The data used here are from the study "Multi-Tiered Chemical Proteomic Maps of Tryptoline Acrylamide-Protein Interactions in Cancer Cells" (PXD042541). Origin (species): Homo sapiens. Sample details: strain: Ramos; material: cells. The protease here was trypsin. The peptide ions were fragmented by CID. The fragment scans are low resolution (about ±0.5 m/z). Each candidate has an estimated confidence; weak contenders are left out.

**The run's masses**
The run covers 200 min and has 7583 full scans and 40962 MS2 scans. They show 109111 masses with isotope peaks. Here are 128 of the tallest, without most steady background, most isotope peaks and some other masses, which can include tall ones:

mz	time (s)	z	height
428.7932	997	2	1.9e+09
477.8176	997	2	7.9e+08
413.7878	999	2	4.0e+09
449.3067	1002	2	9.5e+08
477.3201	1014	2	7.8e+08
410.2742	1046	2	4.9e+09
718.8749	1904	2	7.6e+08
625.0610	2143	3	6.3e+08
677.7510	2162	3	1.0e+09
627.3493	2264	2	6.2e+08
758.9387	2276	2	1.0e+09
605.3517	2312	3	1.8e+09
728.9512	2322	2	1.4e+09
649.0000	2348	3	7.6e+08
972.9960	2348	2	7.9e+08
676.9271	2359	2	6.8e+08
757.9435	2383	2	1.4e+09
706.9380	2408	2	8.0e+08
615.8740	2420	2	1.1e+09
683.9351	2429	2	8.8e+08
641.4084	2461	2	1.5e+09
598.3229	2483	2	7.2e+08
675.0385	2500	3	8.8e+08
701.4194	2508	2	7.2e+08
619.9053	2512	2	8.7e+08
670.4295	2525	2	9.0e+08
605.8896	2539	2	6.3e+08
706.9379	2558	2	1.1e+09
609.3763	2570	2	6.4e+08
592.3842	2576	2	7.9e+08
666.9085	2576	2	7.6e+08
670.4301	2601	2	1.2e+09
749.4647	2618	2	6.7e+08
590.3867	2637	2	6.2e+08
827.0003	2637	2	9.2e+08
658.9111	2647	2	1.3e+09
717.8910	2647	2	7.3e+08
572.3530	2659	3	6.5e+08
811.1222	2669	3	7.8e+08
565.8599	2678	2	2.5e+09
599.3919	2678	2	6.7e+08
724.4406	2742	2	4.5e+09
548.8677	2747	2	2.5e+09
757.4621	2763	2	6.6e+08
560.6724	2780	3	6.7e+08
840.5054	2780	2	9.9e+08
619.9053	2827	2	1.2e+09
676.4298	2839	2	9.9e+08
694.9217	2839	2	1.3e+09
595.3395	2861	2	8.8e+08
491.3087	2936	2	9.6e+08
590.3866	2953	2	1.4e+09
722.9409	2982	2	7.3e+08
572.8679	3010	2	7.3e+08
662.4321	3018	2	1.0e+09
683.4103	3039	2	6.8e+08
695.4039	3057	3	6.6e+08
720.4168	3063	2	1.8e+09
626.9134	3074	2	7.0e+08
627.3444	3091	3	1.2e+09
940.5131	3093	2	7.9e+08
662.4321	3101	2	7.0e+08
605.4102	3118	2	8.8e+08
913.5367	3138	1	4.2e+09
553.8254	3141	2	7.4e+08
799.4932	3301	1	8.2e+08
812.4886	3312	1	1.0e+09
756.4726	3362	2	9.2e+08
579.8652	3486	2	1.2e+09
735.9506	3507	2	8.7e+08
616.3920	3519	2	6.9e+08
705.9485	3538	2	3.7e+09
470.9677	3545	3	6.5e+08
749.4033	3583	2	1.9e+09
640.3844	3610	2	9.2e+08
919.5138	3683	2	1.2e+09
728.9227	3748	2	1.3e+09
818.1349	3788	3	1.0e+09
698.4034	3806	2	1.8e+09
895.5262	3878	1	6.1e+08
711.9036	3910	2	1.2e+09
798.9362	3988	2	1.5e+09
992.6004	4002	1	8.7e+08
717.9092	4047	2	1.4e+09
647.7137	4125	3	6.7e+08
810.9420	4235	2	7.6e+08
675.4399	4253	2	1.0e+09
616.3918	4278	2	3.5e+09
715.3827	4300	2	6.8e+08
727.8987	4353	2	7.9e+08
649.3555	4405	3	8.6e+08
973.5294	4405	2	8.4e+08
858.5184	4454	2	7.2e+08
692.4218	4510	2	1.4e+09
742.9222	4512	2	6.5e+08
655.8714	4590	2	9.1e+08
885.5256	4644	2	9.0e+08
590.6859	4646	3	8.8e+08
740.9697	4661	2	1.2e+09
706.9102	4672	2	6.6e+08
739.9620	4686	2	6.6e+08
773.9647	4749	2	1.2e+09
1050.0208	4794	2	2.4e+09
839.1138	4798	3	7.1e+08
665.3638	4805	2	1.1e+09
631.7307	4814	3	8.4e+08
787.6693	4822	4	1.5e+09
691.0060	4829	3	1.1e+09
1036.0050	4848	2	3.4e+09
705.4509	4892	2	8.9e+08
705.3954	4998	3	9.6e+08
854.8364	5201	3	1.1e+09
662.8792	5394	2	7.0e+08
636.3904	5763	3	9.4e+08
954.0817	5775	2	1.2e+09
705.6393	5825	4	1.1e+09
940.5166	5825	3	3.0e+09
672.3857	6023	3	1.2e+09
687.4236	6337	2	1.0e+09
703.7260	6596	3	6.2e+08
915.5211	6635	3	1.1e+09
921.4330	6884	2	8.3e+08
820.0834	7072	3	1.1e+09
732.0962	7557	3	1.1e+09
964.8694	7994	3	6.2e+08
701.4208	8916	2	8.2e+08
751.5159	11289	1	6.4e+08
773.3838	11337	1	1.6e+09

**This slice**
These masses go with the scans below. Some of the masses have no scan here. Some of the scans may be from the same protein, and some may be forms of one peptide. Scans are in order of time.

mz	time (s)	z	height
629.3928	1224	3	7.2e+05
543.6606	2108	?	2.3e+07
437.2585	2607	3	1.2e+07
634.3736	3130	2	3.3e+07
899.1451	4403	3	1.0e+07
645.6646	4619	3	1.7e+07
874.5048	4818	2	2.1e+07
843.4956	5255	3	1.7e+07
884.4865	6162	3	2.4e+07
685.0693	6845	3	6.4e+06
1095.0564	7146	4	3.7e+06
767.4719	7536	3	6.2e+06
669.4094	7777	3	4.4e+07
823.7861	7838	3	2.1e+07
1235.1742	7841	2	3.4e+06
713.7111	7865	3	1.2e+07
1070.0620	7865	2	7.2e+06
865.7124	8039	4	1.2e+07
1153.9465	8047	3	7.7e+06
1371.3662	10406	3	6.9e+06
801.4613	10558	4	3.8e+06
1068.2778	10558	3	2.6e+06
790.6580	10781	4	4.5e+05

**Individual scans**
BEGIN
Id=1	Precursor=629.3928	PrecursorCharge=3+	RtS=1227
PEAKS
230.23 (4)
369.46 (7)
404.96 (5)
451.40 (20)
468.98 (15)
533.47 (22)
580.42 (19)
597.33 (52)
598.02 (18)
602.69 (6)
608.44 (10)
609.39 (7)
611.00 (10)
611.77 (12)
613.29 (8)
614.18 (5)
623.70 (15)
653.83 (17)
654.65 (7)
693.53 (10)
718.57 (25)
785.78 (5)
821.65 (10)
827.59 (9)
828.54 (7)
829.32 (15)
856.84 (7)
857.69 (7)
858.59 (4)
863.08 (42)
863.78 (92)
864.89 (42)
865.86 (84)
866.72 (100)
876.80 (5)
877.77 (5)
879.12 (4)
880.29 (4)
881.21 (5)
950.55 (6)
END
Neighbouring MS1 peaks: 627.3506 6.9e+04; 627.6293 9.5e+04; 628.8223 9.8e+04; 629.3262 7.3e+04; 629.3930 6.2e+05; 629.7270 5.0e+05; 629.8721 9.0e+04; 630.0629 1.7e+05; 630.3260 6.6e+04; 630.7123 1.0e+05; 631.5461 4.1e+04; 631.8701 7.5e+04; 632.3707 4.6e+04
Best candidate: (+304.21)-K(+304.21)AQEQIEK(+304.21), very strong, 99%
Source protein: Erythroid differentiation-related factor 1 (EDRF1, Q3B7T1)
Matched peaks:
b1 2+	369.46
b2 2+	404.96
y1	451.40
b3 2+	468.98
b4 2+	533.47
y2	580.42
b5 2+	597.33
precursor-H2O 3+	623.70
b6 2+	653.83
y3	693.53
b7 2+	718.57
y4	821.65
y5	950.55

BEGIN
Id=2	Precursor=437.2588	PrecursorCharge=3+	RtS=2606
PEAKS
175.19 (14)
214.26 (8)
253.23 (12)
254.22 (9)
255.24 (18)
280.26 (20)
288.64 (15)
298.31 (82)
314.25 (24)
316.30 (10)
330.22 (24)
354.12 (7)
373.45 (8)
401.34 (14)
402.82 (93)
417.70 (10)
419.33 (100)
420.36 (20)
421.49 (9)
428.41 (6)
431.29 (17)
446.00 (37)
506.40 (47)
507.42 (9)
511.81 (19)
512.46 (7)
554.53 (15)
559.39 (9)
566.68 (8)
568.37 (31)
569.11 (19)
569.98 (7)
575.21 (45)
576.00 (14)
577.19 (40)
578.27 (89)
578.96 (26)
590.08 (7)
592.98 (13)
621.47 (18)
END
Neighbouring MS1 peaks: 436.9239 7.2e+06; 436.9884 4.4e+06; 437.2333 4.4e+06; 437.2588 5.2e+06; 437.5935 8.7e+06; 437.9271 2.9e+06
Best candidate: (+304.21)-DRIDAFLR, very strong, 99%
Source protein: Nucleolar protein 6 (NOL6, Q9H6R4)
Matched peaks:
y1	175.19
b4 2+	402.82
y7 2+	446.00
y4	506.40
y4 iso1	507.42
b6 2+	511.81
b2-NH3 or b7-H2O 2+	559.39
b7 2+	568.37
y5	621.47

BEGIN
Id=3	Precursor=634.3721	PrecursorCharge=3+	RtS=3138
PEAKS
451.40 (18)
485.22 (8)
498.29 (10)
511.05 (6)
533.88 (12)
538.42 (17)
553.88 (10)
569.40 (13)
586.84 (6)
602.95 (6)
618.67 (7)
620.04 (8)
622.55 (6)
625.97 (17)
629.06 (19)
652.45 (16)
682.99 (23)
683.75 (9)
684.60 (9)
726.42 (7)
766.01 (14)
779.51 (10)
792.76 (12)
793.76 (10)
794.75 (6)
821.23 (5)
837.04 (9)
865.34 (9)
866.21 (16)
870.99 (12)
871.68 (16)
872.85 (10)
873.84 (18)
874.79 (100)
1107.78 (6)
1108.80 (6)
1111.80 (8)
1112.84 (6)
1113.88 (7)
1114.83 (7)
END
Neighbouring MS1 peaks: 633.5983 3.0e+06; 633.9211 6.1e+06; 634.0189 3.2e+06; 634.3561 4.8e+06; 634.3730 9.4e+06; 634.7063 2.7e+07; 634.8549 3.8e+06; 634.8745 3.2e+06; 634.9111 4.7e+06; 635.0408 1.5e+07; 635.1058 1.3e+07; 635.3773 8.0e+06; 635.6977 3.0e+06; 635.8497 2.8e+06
Best candidate: no reliable match

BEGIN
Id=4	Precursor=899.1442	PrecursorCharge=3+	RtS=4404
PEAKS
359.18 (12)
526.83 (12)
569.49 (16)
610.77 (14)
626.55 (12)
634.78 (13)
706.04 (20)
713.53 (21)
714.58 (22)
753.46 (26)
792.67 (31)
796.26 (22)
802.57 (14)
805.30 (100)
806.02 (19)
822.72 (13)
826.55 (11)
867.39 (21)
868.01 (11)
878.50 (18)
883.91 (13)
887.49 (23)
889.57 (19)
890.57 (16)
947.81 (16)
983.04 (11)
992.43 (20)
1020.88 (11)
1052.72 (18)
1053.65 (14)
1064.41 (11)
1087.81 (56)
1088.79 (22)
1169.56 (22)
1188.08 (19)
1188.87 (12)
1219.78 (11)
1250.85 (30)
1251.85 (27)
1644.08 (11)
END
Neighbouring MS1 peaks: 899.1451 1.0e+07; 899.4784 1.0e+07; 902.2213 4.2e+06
Best candidate: (+304.21)-QLQQSPTPTC(+57.02)PTPELGSPLPSR, strong, 90%
Source protein: Codanin-1 (CDAN1, Q8IWY9)
Matched peaks:
y10 2+	526.83
y5	569.49
y13 2+	706.04
y7	713.53
y15-H2O 2+	796.26
b4	802.57
y15 2+	805.30
b12 2+	822.72
y8	826.55
b5	889.57
y18 2+	947.81
b15-H2O 2+	983.04
b15 2+	992.43
b16 2+	1020.88
y10	1052.72
y10 iso1	1053.65
b17 2+	1064.41
b7	1087.81
b7 iso1	1088.79
b19 2+	1169.56
y12	1250.85
y12 iso1	1251.85
b12	1644.08

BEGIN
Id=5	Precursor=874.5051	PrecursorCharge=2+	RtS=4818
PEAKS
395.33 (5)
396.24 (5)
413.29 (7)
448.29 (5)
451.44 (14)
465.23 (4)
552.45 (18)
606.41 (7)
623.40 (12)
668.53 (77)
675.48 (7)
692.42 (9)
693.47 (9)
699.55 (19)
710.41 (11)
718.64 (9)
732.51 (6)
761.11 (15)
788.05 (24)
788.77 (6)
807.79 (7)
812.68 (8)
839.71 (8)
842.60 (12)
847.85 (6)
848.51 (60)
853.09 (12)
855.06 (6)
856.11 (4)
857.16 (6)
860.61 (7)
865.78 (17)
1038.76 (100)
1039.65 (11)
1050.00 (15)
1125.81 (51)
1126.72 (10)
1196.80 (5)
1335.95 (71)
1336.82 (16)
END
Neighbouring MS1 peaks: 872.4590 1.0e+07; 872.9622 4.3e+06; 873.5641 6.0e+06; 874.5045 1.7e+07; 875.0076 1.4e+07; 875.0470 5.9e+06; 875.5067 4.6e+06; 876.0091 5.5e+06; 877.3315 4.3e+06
Best candidate: INGQPISPELFTK(+304.21), very strong, 99%
Source protein: Folylpolyglutamate synthase, mitochondrial (FPGS, Q05932)
Matched peaks:
b4-H2O	395.33
b4-NH3	396.24
b4	413.29
y1	451.44
y2	552.45
b6-NH3	606.41
b6	623.40
y9 2+	668.53
b7-H2O	692.42
y3	699.55
b7	710.41
y10 2+	732.51
y11 2+	761.11
y4	812.68
precursor-H2O 2+	865.78
y6	1038.76
y6 iso1	1039.65
y7	1125.81
y7 iso1	1126.72
b11	1196.80
y9	1335.95
y9 iso1	1336.82

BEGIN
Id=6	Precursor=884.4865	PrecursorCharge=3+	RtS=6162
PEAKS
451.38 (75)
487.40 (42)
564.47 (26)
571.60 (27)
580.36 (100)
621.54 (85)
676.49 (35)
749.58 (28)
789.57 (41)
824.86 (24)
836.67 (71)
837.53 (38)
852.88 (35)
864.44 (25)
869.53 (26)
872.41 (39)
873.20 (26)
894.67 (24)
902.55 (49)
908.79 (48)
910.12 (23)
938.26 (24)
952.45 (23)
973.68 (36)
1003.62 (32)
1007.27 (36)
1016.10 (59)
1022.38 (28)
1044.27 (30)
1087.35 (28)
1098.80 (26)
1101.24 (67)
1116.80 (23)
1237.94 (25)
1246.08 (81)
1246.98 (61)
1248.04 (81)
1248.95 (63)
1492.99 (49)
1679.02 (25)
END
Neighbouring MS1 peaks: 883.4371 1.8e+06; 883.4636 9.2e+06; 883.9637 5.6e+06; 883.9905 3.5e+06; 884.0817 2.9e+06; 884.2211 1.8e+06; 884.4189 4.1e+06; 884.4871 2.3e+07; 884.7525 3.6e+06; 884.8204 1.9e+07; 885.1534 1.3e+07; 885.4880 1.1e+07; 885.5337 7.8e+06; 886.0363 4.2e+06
Best candidate: (+304.21)-EQNLITLFNDGEHSQGLK(+304.21), very strong, 99%
Source protein: Erythroid differentiation-related factor 1 (EDRF1, Q3B7T1)
Matched peaks:
y1	451.38
y6 2+	487.40
y2	564.47
y8 2+	580.36
y3	621.54
b3	676.49
y4	749.58
b4	789.57
y12 2+	824.86
y5	836.67
y5 iso1	837.53
b5	902.55
b13 2+	908.79
b14 2+	952.45
y6	973.68
b6	1003.62
b15-H2O 2+	1007.27
b15 2+	1016.10
b7-H2O	1098.80
b17 2+	1101.24
b7	1116.80
b10	1492.99
b12	1679.02

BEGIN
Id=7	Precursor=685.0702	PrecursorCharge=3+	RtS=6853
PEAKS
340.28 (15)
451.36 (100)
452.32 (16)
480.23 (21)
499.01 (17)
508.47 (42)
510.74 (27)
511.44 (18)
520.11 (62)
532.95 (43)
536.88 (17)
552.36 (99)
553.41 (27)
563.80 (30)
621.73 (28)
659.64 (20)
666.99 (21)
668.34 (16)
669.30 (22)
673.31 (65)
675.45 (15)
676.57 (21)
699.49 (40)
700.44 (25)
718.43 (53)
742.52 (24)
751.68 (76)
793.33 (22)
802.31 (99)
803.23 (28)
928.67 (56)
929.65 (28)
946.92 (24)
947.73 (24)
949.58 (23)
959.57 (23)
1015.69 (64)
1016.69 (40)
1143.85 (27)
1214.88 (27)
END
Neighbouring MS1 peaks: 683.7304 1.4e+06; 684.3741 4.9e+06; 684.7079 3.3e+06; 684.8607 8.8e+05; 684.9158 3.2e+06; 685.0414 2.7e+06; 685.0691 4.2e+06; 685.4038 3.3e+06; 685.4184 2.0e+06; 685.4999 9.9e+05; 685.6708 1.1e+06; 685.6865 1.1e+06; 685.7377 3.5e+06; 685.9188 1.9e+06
Relative to scan 5, the neutral mass is about 305.19 Da heavier. Recurring here: that scan's y1, y2, y3 and y9 2+. Shifted by that mass: that scan's b4 to 718.43, b6 to 928.67, b7 to 1015.69.
Best candidate: (+304.21)-IN(+0.98)GQPISPELFTK(+304.21), strong, 90%; alternatively (+304.21)-INGQ(+0.98)PISPELFTK(+304.21), very weak, 5%
The site of the modification is ambiguous.
Source protein: Folylpolyglutamate synthase, mitochondrial (FPGS, Q05932)
Matched peaks, assuming the first:
y1	451.36
y1 iso1	452.32
b7 2+	508.47
y6 2+	520.11
y2	552.36
y2 iso1	553.41
y7 2+	563.80
b9 2+	621.73
y9-H2O 2+	659.64
y9 2+	668.34
y3	699.49
b4	718.43
b11-H2O 2+	742.52
b11 2+	751.68
b12 2+	802.31
b6	928.67
b6 iso1	929.65
b7	1015.69
b7 iso1	1016.69

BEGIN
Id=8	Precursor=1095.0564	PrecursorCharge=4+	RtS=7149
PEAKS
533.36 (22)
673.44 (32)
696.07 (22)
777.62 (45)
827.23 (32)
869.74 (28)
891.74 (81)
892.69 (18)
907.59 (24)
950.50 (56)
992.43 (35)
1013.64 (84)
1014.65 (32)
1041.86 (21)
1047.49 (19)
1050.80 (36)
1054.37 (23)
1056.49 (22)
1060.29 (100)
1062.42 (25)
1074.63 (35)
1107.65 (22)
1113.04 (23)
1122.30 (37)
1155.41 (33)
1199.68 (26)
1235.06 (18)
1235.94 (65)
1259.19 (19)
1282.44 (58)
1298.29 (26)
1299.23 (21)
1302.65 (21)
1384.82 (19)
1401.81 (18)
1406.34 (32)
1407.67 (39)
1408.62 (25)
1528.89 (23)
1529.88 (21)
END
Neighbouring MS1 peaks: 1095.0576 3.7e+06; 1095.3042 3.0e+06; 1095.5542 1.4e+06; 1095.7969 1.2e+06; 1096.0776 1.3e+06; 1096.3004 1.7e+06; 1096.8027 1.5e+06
Best candidate: (+304.21)-LDK(+304.21)PC(+57.02)PAYVEPMTVVC(+57.02)HLEGSGQWPQDAEAVQR picked at isotope +1, strong, 90%
Source protein: Nucleolar protein 6 (NOL6, Q9H6R4)
Matched peaks:
b2	533.36
y6	673.44
b7 2+	696.07
b8 2+	777.62
b9 2+	827.23
b17 3+	869.74
b10 2+	891.74
b18 3+	907.59
b19 3+	950.50
y9	1013.64
y9 iso1	1014.65
b13 2+	1056.49
b23 3+	1060.29
b24 3+	1122.30
b15 2+	1155.41
y10	1199.68
b28 3+	1259.19
y31 3+	1282.44
y23 2+	1298.29
y12	1384.82
b32 3+	1401.81
y14	1528.89
y14 iso1	1529.88

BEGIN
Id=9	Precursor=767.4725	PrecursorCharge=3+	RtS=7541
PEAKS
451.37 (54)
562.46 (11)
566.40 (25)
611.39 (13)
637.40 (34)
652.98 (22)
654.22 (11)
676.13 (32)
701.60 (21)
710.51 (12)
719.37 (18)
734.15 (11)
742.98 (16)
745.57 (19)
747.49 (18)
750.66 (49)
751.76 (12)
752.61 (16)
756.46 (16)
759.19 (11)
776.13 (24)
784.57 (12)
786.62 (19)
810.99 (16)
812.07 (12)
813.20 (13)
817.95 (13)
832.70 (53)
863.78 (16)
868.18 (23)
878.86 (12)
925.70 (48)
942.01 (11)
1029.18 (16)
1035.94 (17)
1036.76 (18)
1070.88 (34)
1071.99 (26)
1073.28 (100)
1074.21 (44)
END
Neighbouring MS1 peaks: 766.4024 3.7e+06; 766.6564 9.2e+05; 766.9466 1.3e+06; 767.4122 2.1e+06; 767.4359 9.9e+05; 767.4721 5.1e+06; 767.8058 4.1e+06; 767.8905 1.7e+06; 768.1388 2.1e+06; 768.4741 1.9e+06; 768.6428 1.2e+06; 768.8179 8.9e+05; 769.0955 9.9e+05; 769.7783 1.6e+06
Best candidate: (+304.21)-LEELK(+304.21)ESILADK(+304.21), very strong, 99%
Source protein: 26S proteasome non-ATPase regulatory subunit 10 (PSMD10, O75832)
Matched peaks:
y1	451.37
y2	566.40
b5 2+	611.39
y3	637.40
b6 2+	676.13
b7-H2O 2+	710.51
b7 2+	719.37
y4	750.66
y4 iso1	751.76
y8 2+	756.46
b8 2+	776.13
y9 2+	813.20
b9 2+	832.70
b10 2+	868.18
b11 2+	925.70
y11 2+	942.01

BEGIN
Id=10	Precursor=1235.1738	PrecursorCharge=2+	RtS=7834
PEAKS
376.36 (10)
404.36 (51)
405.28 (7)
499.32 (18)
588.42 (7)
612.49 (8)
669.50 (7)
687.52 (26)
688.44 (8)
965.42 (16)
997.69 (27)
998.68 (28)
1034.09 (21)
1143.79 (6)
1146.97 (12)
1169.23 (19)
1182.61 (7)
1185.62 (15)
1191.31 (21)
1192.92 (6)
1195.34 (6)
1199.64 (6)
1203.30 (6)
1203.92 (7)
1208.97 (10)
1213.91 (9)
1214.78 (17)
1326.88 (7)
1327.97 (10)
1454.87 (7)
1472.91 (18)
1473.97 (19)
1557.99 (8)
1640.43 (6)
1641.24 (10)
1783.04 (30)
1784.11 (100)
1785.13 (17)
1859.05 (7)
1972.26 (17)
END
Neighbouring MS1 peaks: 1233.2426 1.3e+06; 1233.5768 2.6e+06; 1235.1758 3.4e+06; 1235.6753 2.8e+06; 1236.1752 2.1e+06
Best candidate: (+304.21)-VPSVPETELTDQAWLPAGVR, strong, 90%
Source protein: Nucleolar protein 6 (NOL6, Q9H6R4)
Matched peaks:
a1	376.36
b1	404.36
b1 iso1	405.28
y5	499.32
b3	588.42
y6	612.49
b4-H2O	669.50
b4	687.52
b4 iso1	688.44
y9	997.69
b8	1143.79
y11	1213.91
y12	1326.88
b11-H2O	1454.87
b11	1472.91
b11 iso1	1473.97
y16	1783.04

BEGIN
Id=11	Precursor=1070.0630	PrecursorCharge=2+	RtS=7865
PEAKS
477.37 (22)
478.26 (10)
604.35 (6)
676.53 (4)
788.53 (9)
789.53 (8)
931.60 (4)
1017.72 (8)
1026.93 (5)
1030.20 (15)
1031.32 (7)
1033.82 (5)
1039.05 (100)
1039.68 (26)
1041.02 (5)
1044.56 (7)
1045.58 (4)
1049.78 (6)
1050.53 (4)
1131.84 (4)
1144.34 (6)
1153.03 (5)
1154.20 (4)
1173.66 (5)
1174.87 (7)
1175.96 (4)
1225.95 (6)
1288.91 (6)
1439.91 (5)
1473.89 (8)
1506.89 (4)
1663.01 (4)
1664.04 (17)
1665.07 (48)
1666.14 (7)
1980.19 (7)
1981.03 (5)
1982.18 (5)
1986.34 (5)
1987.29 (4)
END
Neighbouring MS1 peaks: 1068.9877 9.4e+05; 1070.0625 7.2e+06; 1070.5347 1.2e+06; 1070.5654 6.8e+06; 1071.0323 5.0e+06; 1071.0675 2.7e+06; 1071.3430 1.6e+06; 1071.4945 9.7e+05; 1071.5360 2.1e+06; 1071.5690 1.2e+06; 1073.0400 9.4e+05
Best candidate: (+304.21)-GDPQTQLEAMELYLAR, strong, 90%
Source protein: Folylpolyglutamate synthase, mitochondrial (FPGS, Q05932)
Matched peaks:
b2	477.37
b6	931.60
b7	1044.56
b7 iso1	1045.58
b8	1173.66
y14	1663.01

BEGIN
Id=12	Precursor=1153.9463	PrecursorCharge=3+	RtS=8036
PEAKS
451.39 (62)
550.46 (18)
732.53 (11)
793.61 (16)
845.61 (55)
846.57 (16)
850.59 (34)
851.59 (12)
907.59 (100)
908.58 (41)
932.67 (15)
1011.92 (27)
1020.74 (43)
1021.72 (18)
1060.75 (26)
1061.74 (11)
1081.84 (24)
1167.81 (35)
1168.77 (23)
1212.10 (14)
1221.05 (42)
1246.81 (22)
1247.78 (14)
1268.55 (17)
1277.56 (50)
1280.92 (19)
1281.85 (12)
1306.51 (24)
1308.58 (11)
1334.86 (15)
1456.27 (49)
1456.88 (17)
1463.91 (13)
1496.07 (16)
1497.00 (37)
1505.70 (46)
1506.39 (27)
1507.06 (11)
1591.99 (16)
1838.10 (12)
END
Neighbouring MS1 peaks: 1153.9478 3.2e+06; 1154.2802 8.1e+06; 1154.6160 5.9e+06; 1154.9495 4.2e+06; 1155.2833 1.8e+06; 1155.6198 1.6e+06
Best candidate: (+304.21)-GGLSLLSQGESEESSAQGSALFLGGNEVK(+304.21), very strong, 99%
Source protein: Erythroid differentiation-related factor 1 (EDRF1, Q3B7T1)
Matched peaks:
y1	451.39
y2	550.46
b5	732.53
y4	793.61
b6	845.61
b6 iso1	846.57
y5	850.59
y5 iso1	851.59
y6	907.59
y6 iso1	908.58
b7	932.67
b18 2+	1011.92
y7	1020.74
y7 iso1	1021.72
b8	1060.75
b8 iso1	1061.74
b20-H2O 2+	1081.84
y8	1167.81
y8 iso1	1168.77
b22 2+	1221.05
b10	1246.81
b10 iso1	1247.78
b23-H2O 2+	1268.55
b23 2+	1277.56
y9	1280.92
y9 iso1	1281.85
y23 2+	1308.58
y12	1496.07
b28 2+	1505.70
b13	1591.99

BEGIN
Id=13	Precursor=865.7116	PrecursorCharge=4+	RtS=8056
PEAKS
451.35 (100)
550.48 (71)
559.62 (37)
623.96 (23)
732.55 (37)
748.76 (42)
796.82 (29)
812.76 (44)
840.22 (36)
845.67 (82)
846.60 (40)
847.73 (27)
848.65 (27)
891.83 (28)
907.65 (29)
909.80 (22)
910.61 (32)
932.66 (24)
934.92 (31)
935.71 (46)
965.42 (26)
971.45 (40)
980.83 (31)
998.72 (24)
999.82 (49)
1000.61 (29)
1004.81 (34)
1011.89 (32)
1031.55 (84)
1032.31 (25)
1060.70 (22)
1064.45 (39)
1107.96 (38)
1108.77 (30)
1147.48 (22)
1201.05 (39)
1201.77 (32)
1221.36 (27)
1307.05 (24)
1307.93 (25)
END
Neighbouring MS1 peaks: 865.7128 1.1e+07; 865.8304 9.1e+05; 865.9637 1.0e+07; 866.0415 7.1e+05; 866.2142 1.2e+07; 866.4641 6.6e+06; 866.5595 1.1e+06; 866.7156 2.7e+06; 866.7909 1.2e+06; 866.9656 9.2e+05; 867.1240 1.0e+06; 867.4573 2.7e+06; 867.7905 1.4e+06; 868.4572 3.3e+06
Same neutral mass as scan 12, in a different charge state and at about the same time. Recurring here: scan 12's b5, b6, b7, b8, b18 2+, y1, y2 and y6.
Best candidate: (+304.21)-GGLSLLSQGESEESSAQGSALFLGGNEVK(+304.21), very strong, 99%
Source protein: Erythroid differentiation-related factor 1 (EDRF1, Q3B7T1)
Matched peaks:
y1	451.35
y2	550.48
b10 2+	623.96
b5	732.55
y12 2+	748.76
y13 2+	812.76
b14 2+	840.22
b6	845.67
b6 iso1	846.60
y15 2+	891.83
y6	907.65
b7	932.66
y16 2+	934.92
y17 2+	999.82
b18 2+	1011.89
b8	1060.70
y18 2+	1064.45
y19 2+	1107.96
b21 2+	1147.48
y21 2+	1201.05

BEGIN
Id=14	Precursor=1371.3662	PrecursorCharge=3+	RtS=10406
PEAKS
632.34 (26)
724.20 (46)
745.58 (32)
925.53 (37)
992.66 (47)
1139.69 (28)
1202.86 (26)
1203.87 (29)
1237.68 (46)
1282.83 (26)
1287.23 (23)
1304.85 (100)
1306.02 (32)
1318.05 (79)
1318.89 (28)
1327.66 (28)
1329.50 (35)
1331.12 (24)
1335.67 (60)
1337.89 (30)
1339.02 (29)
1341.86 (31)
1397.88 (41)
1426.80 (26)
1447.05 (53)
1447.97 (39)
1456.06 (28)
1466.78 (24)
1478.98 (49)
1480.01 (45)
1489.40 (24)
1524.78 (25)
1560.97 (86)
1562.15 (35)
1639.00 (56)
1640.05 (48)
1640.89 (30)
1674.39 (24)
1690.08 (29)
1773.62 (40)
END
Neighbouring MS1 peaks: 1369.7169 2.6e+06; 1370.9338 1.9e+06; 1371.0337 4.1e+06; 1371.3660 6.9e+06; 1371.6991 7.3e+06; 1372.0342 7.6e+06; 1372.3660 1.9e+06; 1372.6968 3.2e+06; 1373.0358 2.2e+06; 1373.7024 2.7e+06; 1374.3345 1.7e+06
Best candidate: (+304.21)-AQQISC(+57.02)PLYLC(+57.02)PMLEALEEGGPPLTLGLEGEHQR picked at isotope +1, moderate, 65%
Source protein: Folylpolyglutamate synthase, mitochondrial (FPGS, Q05932), if the peptide is right
Matched peaks:
y13 2+	724.20
b4	745.58
y8	925.53
b6	992.66
y10	1139.69
b8 or b18-H2O 2+	1202.86
b20 2+	1304.85
a9	1337.89
y13	1447.05
y13 iso1	1447.97
b10	1478.98
b10 iso1	1480.01
y15	1560.97
y15 iso1	1562.15
b11	1639.00
b11 iso1	1640.05
y16	1690.08

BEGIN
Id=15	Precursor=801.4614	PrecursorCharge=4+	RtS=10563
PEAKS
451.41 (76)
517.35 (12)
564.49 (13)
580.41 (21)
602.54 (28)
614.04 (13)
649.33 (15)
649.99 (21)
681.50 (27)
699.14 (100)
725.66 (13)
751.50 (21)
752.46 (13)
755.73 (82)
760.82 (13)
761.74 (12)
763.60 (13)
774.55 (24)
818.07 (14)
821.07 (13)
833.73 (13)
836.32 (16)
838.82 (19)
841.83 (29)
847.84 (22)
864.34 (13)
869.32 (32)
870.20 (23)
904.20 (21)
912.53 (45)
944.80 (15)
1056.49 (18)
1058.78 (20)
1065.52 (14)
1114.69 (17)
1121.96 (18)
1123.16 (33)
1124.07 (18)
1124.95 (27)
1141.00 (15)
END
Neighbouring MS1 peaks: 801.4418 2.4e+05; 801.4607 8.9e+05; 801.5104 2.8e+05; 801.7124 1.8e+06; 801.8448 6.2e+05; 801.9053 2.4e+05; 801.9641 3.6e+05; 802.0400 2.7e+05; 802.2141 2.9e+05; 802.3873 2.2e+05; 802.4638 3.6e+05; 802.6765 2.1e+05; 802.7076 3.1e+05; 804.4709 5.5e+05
Best candidate: (+304.21)-ALLPEETPAAVLSSAENIAVGLATEK(+304.21), strong, 90%
Source protein: Codanin-1 (CDAN1, Q8IWY9)
Matched peaks:
y1	451.41
y2	580.41
b3	602.54
y3	681.50
b11 2+	699.14
b12 2+	755.73
b14-H2O 2+	833.73
y14 2+	847.84
b15-H2O 2+	869.32
y15 2+	904.20
y16-H2O 2+	944.80
b18 2+	1056.49
b7	1058.78

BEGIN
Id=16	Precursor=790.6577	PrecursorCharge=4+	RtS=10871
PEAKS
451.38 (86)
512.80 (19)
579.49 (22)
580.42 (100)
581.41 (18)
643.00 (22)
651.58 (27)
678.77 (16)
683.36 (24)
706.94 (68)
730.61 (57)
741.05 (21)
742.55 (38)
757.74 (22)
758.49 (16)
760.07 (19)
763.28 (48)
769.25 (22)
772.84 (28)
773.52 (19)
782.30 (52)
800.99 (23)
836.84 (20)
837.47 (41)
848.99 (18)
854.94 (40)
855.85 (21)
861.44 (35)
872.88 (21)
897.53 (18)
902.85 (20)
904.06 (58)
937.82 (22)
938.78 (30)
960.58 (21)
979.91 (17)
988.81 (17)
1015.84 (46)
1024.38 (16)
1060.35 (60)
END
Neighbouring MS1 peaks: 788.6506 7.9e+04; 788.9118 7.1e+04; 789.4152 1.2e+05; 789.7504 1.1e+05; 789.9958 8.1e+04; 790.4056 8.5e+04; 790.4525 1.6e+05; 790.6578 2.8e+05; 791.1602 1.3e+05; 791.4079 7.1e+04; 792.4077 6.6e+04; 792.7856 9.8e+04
Best candidate: unidentified

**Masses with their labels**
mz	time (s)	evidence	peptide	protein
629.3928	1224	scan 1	(+304.21)-K(+304.21)AQEQIEK(+304.21)	EDRF1
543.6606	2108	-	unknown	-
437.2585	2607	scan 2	(+304.21)-DRIDAFLR	NOL6
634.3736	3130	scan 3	unknown	-
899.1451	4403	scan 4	(+304.21)-QLQQSPTPTC(+57.02)PTPELGSPLPSR	CDAN1
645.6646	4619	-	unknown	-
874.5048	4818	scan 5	INGQPISPELFTK(+304.21)	FPGS
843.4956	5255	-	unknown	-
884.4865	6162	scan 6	(+304.21)-EQNLITLFNDGEHSQGLK(+304.21)	EDRF1
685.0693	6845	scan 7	(+304.21)-IN(+0.98)GQPISPELFTK(+304.21) (site uncertain)	FPGS
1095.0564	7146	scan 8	(+304.21)-LDK(+304.21)PC(+57.02)PAYVEPMTVVC(+57.02)HLEGSGQWPQDAEAVQR picked at isotope +1	NOL6
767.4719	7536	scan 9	(+304.21)-LEELK(+304.21)ESILADK(+304.21)	PSMD10
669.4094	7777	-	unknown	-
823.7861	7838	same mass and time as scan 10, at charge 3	(+304.21)-VPSVPETELTDQAWLPAGVR	NOL6
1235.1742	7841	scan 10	(+304.21)-VPSVPETELTDQAWLPAGVR	NOL6
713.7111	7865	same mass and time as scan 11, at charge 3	(+304.21)-GDPQTQLEAMELYLAR	FPGS
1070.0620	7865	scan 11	(+304.21)-GDPQTQLEAMELYLAR	FPGS
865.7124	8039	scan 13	(+304.21)-GGLSLLSQGESEESSAQGSALFLGGNEVK(+304.21)	EDRF1
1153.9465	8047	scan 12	(+304.21)-GGLSLLSQGESEESSAQGSALFLGGNEVK(+304.21)	EDRF1
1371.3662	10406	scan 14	(+304.21)-AQQISC(+57.02)PLYLC(+57.02)PMLEALEEGGPPLTLGLEGEHQR picked at isotope +1 (uncertain)	FPGS, if the peptide is right
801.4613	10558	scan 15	(+304.21)-ALLPEETPAAVLSSAENIAVGLATEK(+304.21)	CDAN1
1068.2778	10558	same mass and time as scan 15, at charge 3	(+304.21)-ALLPEETPAAVLSSAENIAVGLATEK(+304.21)	CDAN1
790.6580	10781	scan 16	unknown	-

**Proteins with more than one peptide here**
- Scans 1, 6, 12 and 13: 3 peptides of Erythroid differentiation-related factor 1 (EDRF1, Q3B7T1). These scans cover residues 20-48, 284-301 and 987-994 of its 1238 residues.
- Scans 2, 8 and 10: 3 peptides of Nucleolar protein 6 (NOL6, Q9H6R4). These scans cover residues 103-110, 119-138 and 724-756 of its 1146 residues.
- Scans 4 and 15: 2 peptides of Codanin-1 (CDAN1, Q8IWY9). These scans cover residues 261-282 and 947-972 of its 1227 residues.
- Scans 5, 7 and 11: 2 peptides of Folylpolyglutamate synthase, mitochondrial (FPGS, Q05932). These scans cover residues 70-85 and 142-154 of its 587 residues. Scan 14 may belong here too.